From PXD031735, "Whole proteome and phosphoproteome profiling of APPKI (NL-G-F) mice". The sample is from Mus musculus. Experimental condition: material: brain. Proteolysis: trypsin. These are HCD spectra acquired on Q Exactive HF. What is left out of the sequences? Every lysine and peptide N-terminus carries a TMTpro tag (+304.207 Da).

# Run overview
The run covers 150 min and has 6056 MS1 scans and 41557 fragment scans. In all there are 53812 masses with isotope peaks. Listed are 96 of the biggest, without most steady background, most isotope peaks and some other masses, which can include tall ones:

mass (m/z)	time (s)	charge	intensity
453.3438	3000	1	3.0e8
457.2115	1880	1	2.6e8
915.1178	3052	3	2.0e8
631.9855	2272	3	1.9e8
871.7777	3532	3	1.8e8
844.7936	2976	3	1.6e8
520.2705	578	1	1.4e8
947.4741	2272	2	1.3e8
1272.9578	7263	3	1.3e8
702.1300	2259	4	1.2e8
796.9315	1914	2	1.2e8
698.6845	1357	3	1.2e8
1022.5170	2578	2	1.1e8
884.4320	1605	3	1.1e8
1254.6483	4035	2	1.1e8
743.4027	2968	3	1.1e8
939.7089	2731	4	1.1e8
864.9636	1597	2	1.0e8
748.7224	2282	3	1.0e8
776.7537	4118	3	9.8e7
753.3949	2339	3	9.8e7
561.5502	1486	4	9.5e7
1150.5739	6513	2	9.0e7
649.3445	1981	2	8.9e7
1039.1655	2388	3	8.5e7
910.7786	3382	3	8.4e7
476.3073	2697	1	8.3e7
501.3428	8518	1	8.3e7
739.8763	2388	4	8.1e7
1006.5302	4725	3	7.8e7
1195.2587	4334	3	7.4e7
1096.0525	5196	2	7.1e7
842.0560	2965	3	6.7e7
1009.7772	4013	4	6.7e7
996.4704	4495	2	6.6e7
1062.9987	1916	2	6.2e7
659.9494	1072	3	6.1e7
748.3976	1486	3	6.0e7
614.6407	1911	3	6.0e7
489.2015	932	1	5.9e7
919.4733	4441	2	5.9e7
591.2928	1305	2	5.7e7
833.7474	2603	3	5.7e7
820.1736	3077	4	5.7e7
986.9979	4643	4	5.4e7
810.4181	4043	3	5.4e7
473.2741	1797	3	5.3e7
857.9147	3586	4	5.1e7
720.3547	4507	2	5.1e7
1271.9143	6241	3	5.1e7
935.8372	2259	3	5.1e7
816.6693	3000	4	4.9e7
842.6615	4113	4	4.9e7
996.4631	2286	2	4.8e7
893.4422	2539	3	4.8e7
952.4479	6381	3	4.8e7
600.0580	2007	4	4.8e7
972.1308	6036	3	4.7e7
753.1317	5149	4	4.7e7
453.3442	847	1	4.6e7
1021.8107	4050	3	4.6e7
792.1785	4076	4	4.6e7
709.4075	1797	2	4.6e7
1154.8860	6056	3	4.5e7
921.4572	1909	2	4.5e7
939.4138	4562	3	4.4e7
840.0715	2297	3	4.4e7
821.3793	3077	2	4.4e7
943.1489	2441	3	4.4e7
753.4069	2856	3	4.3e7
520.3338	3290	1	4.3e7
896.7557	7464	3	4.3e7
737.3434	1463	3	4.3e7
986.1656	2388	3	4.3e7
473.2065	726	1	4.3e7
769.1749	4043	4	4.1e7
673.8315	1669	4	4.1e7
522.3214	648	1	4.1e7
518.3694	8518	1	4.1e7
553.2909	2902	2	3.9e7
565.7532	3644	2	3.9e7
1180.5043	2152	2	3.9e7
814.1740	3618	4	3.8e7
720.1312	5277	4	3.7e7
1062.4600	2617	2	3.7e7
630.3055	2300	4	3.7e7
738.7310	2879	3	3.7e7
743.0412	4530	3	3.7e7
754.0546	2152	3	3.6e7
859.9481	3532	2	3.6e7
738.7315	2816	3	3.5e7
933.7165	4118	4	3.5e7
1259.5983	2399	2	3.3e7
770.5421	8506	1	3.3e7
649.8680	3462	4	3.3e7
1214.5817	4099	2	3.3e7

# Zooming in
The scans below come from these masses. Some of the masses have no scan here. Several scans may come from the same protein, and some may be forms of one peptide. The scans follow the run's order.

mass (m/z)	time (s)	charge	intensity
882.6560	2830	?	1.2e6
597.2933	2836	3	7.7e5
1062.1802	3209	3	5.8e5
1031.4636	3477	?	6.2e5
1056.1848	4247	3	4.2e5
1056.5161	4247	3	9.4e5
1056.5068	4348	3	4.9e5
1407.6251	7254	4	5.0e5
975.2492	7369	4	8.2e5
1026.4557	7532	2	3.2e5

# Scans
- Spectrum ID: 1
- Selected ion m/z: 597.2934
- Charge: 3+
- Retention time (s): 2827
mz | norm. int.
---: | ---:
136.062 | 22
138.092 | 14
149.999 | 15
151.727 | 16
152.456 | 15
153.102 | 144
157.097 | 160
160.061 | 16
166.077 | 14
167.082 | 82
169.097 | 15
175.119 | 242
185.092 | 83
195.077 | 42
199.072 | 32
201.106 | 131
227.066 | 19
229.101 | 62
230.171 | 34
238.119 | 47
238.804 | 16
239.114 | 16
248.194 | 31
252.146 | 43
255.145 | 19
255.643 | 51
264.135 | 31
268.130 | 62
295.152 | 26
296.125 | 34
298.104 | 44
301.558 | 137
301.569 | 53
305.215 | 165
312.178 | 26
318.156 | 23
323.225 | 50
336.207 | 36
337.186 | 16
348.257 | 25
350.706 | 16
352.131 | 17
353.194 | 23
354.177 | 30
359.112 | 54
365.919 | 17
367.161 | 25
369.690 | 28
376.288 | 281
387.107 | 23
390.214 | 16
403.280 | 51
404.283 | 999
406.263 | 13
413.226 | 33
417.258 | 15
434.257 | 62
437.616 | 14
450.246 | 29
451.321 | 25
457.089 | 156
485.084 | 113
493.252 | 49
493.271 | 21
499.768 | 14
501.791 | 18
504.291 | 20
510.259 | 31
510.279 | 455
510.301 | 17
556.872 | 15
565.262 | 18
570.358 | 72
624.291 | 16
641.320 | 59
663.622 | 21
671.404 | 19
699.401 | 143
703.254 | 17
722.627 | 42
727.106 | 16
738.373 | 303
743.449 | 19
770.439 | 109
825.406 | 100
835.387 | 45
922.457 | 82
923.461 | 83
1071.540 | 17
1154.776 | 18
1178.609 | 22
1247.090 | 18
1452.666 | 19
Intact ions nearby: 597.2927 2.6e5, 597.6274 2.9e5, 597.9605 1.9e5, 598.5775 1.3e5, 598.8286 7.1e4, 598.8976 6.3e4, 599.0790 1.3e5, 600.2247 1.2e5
Ion assignments:
ion	m/z
y1	175.119
y2	312.178
y3	413.226
y4	510.279
y4^2	255.643
y5	641.320
y6	738.373
y6^2	369.690
y7	825.406
y8	922.457
b1	404.283
y2-NH3	295.152
y4-NH3	493.252
y5-NH3	624.291
b3-H3PO4	570.358
b4-H3PO4	699.401
b5-H3PO4	770.439
a1	376.288
int. PS-CO	157.097
int. PS-H2O	167.082
int. AP	169.097
int. PS	185.092
int. PM-CO	201.106
int. PM	229.101
int. TH	239.114
whole tag	305.215
y8 isotope	923.461
Shortlist:
1) VPS(ph)EAPSPMPTHR [firm]

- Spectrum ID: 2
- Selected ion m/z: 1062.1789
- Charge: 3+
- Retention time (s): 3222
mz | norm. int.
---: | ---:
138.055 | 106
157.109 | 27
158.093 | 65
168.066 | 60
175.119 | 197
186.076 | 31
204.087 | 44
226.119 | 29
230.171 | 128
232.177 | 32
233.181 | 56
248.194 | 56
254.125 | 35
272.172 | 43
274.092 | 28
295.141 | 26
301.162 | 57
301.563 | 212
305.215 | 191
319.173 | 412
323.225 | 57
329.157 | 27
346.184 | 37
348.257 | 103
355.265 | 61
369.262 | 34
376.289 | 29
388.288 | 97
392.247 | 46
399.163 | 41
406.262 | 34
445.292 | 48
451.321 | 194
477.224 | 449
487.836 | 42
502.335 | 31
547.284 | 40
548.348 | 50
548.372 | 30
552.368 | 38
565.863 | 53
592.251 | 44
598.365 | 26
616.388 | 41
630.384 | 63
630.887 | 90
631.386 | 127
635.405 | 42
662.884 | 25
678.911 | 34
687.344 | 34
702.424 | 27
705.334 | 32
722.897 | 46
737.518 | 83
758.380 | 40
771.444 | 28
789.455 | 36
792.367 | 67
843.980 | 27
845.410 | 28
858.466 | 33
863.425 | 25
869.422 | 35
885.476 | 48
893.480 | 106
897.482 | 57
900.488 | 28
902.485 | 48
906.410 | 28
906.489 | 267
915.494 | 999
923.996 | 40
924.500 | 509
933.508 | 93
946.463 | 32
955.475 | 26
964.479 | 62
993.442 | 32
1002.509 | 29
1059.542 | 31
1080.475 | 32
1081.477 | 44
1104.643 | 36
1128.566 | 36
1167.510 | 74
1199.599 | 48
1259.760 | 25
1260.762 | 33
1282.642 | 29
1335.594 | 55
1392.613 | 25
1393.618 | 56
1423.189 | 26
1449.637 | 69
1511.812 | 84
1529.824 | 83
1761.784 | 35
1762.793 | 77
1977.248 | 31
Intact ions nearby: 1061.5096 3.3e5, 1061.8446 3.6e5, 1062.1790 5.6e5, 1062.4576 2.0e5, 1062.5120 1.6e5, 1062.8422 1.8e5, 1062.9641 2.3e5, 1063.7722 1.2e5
Ion assignments:
ion	m/z
y1	175.119
y3	346.184
y4	477.224
y5	592.251
y6	705.334
y7	792.367
y8	906.410
y9	993.442
y10	1080.475
y11	1167.510
y13	1335.594
y14	1392.613
y15	1449.637
y18	1761.784
b1	737.518
b1^2	369.262
y1-H2O	157.109
y1-NH3	158.093
y3-NH3	329.157
b12-H3PO4^2	923.996
b12-NH3^2	964.479
whole tag	305.215
b12-H3PO4^2 isotope	924.500
y10 isotope	1081.477
y14 isotope	1393.618
y18 isotope	1762.793
Shortlist:
1) KM(ox)S(ph)LQEPSQGGPASSSNSLDMNGR with an M+2 precursor [fair]
2) KM(ox)SLQEPS(ph)QGGPASSSNSLDMNGR with an M+2 precursor [speculative]
Same sequence; the site is what is uncertain.

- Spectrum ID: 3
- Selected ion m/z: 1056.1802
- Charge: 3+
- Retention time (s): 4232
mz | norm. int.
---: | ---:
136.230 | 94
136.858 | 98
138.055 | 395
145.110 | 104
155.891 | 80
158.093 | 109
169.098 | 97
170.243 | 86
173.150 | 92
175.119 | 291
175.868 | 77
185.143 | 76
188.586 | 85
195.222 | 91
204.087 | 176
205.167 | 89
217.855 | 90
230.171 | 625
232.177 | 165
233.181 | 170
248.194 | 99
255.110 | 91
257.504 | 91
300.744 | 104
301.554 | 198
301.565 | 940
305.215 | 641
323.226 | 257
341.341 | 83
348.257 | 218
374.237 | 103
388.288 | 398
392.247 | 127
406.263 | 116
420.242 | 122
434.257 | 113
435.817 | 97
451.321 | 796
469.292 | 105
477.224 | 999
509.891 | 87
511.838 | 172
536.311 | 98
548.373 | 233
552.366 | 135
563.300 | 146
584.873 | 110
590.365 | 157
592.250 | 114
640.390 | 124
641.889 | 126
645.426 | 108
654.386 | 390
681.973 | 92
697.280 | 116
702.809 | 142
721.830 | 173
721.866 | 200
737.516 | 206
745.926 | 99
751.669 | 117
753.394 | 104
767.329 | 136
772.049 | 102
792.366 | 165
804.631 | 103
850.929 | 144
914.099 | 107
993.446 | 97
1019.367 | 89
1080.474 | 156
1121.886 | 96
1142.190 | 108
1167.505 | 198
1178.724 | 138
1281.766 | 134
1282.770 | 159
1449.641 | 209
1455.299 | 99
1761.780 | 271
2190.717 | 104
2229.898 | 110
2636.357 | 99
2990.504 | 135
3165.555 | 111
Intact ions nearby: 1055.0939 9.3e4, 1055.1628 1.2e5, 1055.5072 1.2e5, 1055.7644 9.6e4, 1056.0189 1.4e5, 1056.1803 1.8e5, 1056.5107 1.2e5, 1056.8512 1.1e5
Ion assignments:
ion	m/z
y1	175.119
y4	477.224
y5	592.250
y7	792.366
y9	993.446
y10	1080.474
y11	1167.505
y15	1449.641
y18	1761.780
b1	737.516
y1-NH3	158.093
b3-H3PO4^2	469.292
b5-H3PO4	1178.724
b6-H3PO4^2	654.386
b9-NH3^2	850.929
whole tag	305.215
Shortlist:
1) KMS(ph)LQEPSQGGPASSSNSLDMNGR [firm]

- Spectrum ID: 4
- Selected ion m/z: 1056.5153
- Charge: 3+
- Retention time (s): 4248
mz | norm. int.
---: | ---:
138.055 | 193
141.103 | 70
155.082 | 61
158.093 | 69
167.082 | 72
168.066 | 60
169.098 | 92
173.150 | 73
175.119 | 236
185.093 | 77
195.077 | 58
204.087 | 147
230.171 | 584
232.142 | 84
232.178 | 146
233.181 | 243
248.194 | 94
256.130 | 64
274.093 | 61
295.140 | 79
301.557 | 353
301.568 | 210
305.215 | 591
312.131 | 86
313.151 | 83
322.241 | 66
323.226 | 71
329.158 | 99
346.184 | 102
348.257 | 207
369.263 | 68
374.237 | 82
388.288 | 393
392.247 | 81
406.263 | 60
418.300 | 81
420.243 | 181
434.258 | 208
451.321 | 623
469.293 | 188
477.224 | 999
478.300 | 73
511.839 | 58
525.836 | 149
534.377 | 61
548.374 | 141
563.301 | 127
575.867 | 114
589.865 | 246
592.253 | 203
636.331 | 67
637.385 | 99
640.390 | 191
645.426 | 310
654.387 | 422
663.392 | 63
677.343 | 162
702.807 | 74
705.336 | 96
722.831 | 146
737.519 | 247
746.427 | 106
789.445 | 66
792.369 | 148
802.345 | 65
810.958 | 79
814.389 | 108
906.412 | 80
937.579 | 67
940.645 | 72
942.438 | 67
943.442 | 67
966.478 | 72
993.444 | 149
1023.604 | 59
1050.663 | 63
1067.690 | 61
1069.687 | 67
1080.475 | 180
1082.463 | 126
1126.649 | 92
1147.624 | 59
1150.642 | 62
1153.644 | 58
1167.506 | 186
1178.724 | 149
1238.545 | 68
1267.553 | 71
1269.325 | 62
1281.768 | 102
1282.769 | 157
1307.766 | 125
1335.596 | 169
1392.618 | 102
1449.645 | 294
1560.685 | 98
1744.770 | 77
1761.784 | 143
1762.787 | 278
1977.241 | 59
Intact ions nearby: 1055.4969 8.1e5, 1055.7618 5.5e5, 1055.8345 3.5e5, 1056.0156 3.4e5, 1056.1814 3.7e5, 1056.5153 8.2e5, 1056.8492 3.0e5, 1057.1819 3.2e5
Ion assignments:
ion	m/z
y1	175.119
y2	232.142
y3	346.184
y4	477.224
y5	592.253
y6	705.336
y7	792.369
y8	906.412
y9	993.444
y10	1080.475
y11	1167.506
y12	1238.545
y13	1335.596
y14	1392.618
y15	1449.645
y18	1761.784
b1	737.519
b1^2	369.263
y1-NH3	158.093
y3-NH3	329.158
y16-NH3	1560.685
y18-NH3	1744.770
b3-H3PO4	937.579
b3-H3PO4^2	469.293
b4-H3PO4	1050.663
b4-H3PO4^2	525.836
b5-H3PO4	1178.724
b5-H3PO4^2	589.865
b6-H3PO4	1307.766
b6-H3PO4^2	654.387
b8-H3PO4^2	746.427
int. PAS	256.130
int. PSQ-H2O	295.140
int. PSQ	313.151
whole tag	305.215
y18 isotope	1762.787
Shortlist:
1) KMS(ph)LQEPSQGGPASSSNSLDMNGR with an M+1 precursor [firm]

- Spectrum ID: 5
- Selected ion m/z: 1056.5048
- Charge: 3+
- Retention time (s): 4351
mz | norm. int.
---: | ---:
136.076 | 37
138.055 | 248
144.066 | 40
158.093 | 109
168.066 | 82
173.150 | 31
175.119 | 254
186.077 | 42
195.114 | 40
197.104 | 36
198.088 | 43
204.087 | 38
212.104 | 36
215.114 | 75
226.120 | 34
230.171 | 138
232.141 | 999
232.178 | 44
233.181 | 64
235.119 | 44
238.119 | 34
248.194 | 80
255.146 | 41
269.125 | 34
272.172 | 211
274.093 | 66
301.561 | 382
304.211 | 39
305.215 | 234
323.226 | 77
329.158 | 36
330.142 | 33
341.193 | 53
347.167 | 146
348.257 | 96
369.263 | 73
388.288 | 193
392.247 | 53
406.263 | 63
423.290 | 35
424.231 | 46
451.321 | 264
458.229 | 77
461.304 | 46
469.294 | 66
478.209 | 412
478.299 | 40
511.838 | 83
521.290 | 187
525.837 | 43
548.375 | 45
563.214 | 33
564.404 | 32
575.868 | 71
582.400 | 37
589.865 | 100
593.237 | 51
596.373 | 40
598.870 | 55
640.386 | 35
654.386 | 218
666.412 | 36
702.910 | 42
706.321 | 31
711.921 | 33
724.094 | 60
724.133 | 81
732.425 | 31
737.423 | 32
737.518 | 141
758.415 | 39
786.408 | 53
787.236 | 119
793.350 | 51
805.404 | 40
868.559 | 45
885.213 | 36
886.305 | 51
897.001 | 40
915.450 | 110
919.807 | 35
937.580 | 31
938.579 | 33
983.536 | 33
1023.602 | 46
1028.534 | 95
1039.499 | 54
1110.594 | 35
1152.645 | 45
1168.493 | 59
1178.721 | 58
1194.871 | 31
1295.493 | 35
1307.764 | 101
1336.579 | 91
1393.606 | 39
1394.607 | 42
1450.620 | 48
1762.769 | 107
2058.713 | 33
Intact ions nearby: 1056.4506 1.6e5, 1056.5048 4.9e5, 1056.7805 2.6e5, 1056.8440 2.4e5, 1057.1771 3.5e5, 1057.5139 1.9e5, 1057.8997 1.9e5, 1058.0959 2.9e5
Ion assignments:
ion	m/z
y1	175.119
y2	232.141
y3	347.167
y4	478.209
y5	593.237
y6	706.321
y7	793.350
y11	1168.493
y13	1336.579
y14	1393.606
y15	1450.620
b1	737.518
b1^2	369.263
b2	868.559
b3^2	478.299
b5^2	598.870
b7^2	711.921
y1-NH3	158.093
y2-NH3	215.114
y3-H2O	329.158
y3-NH3	330.142
b3-H2O	937.580
b3-H2O^2	469.294
b4-H2O^2	525.837
b5-H2O	1178.721
b5-H2O^2	589.865
b6-H2O	1307.764
b6-H2O^2	654.386
b7-H2O^2	702.910
b8-H2O^2	786.408
int. GGP	212.104
int. GPA	226.120
int. SLQE	458.229
whole tag	305.215
b3-H2O isotope	938.579
y14 isotope	1394.607
Shortlist:
1) KMSLQEPS(ph)QGGPASSSNSLDMN(deam)GR [tentative]

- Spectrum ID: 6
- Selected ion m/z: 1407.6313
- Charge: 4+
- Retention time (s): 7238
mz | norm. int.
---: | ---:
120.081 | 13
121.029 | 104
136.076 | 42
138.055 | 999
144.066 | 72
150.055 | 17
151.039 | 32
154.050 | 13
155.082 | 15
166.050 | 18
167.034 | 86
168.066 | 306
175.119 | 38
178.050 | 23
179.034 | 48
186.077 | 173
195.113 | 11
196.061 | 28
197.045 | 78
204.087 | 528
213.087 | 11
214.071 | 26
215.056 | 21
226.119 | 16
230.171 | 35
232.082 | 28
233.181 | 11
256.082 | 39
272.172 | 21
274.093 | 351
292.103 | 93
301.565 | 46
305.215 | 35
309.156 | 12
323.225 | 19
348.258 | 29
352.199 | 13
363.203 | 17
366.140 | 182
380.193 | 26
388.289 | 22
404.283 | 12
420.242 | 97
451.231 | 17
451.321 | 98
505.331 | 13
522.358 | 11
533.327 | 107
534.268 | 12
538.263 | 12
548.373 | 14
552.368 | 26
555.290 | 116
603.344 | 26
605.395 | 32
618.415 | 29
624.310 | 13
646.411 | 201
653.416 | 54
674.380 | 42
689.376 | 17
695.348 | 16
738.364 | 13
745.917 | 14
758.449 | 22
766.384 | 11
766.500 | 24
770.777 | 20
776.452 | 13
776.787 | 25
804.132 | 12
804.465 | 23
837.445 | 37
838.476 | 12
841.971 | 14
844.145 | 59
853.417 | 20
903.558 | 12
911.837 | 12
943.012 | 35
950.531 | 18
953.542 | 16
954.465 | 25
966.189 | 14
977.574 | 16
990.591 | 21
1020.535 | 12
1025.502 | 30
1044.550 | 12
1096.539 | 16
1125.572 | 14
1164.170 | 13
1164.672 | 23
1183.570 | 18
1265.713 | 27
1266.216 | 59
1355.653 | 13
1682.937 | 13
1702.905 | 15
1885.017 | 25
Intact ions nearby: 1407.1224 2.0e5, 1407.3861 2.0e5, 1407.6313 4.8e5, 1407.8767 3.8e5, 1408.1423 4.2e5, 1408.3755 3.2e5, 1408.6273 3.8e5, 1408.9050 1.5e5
Ion assignments:
ion	m/z
y1	451.321
y2	552.368
y3	653.416
y4	766.500
y5	903.558
y6	990.591
b1	420.242
b2	533.327
b3	646.411
b6	977.574
a2	505.331
a3	618.415
HexNAc fragment	138.055
HexNAc fragment	144.066
HexNAc-2H2O	168.066
HexNAc-H2O	186.077
HexNAc	204.087
NeuAc-H2O	274.093
NeuAc	292.103
HexHexNAc	366.140
Y0^3	776.452
Y1^3	844.145
Y2^3	911.837
Y0^2	1164.170
Y1^2	1265.713
int. PP	195.113
int. HLT	352.199
F immonium	120.081
whole tag	305.215
Y0^3 isotope	776.787
Y0^2 isotope	1164.672
Y1^2 isotope	1266.216
Shortlist:
1) DLIPPHVNFSHLTTK plus an N-glycan near 3300 Da; its composition is open [good]

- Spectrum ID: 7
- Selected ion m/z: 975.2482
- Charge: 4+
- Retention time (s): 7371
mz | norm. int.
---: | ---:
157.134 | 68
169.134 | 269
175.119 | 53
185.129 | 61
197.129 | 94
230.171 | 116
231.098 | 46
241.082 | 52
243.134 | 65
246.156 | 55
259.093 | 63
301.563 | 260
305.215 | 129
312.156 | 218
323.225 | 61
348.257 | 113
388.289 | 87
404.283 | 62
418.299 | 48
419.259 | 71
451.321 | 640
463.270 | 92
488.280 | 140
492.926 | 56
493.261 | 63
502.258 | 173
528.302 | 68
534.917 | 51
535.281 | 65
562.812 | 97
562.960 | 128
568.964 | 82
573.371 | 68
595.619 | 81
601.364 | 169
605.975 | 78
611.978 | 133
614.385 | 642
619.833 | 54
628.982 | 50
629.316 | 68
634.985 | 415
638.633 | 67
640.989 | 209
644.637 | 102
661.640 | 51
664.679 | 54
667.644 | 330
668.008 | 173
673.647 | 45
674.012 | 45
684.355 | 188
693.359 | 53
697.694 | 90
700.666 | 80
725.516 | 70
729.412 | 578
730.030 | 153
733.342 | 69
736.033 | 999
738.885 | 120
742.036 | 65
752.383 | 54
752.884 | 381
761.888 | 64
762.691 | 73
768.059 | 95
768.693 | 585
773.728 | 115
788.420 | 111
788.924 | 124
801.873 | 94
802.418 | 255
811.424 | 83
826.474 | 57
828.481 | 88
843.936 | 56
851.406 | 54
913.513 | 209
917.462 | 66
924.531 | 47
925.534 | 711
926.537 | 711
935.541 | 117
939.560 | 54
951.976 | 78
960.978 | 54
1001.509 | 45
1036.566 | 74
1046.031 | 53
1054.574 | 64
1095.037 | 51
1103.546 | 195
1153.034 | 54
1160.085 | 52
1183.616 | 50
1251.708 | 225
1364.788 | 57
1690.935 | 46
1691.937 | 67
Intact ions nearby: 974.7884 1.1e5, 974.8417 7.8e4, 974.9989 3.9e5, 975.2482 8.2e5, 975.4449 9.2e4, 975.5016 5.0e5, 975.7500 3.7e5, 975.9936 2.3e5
Ion assignments:
ion	m/z
y1	451.321
y2	614.385
y3	729.412
y4	828.481
y5	925.534
y5^2	463.270
y6	1054.574
y7	1183.616
b1	404.283
b6^2	528.302
b9^2	733.342
b10^2	801.873
b10^3	534.917
b11^2	851.406
b13^3	644.637
b14^3	673.647
b17^3	768.693
y6-H2O	1036.566
y12-H2O	1690.935
b7-H3PO4^2	562.812
b8-H3PO4^2	619.833
b9-H3PO4^2	684.355
b10-H3PO4^2	752.884
b11-H3PO4^2	802.418
b13-H3PO4^2	917.462
b14-H3PO4^2	960.978
b16-H3PO4^2	1046.031
b17-H3PO4^2	1103.546
b18-H3PO4^2	1160.085
int. PVD	312.156
whole tag	305.215
y5 isotope	926.537
y12-H2O isotope	1691.937
Shortlist:
1) VTQREHS(ph)NEHVTESVADLLALEEPVDYK with an M+1 precursor [good]
2) VT(ph)QREHSNEHVTESVADLLALEEPVDYK with an M+1 precursor [speculative]
Same sequence; the site is what is uncertain.

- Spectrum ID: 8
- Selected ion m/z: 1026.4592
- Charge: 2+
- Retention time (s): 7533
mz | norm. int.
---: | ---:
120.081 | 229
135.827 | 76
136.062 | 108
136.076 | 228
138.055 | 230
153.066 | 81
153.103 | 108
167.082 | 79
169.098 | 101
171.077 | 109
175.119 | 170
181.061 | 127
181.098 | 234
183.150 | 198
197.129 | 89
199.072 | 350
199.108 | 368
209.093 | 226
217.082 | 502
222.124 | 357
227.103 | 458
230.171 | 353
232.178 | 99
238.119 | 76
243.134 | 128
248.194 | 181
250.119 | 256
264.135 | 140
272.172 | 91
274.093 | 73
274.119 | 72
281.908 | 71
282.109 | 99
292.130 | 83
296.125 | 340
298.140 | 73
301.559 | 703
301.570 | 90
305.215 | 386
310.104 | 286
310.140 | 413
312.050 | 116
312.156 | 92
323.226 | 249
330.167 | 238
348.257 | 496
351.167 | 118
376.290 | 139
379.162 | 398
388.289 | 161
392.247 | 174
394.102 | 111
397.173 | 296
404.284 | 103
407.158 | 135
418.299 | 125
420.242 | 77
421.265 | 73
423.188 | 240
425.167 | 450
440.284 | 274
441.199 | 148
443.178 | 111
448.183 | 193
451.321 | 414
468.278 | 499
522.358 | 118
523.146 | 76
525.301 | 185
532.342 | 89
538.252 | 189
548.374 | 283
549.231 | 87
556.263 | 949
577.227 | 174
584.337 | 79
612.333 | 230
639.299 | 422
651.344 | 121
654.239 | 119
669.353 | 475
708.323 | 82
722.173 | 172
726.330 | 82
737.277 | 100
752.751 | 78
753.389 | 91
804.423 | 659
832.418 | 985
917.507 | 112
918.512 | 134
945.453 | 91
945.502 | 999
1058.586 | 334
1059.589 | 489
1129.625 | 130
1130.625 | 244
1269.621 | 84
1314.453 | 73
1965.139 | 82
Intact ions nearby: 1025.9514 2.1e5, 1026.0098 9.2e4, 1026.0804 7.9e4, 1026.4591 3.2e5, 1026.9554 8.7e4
Ion assignments:
ion	m/z
y5	654.239
b1	468.278
b2	525.301
b3	612.333
b4	669.353
b5	832.418
b6	945.502
b7	1058.586
b8	1129.625
y2-H2O	243.134
y3-H3PO4	330.167
y5-H3PO4	556.263
y6-H3PO4	737.277
b4-H2O	651.344
a1	440.284
a3	584.337
a5	804.423
a6	917.507
int. PES(ph)	394.102
int. PES(ph)E	523.146
Y immonium	136.076
whole tag	305.215
a6 isotope	918.512
b7 isotope	1059.589
b8 isotope	1130.625
Shortlist:
1) YGSGYLLAST(ph)PES(ph)EL with an M+1 precursor [good]
2) YGSGYLLAS(ph)TPES(ph)EL with an M+1 precursor [speculative]
Same sequence; the site is what is uncertain.

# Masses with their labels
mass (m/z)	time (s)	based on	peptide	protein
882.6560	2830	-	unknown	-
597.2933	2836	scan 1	VPS(ph)EAPSPMPTHR	Slc6a17
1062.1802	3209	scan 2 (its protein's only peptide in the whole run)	KM(ox)S(ph)LQEPSQGGPASSSNSLDMNGR with an M+2 precursor (site uncertain)	Camkk2 (rests on one peptide)
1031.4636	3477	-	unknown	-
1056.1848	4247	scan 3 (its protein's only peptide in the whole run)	KMS(ph)LQEPSQGGPASSSNSLDMNGR	Camkk2 (rests on one peptide)
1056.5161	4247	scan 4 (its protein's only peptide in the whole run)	KMS(ph)LQEPSQGGPASSSNSLDMNGR with an M+1 precursor	Camkk2 (rests on one peptide)
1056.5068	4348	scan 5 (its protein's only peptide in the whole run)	KMSLQEPS(ph)QGGPASSSNSLDMN(deam)GR (only a guess)	Camkk2, if the peptide is right (rests on one peptide)
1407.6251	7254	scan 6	DLIPPHVNFSHLTTK plus an N-glycan near 3300 Da; its composition is open	Slc6a17
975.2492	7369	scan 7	VTQREHS(ph)NEHVTESVADLLALEEPVDYK with an M+1 precursor (site uncertain)	Slc6a17
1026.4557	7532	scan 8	YGSGYLLAST(ph)PES(ph)EL with an M+1 precursor (site uncertain)	Slc6a17

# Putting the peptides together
- Scans 1, 6, 7 and 8: 4 peptides of Sodium-dependent neutral amino acid transporter SLC6A17 (Slc6a17, Q8BJI1). These scans cover residues 7-34, 386-400, 680-692 and 713-727 of its 727 residues.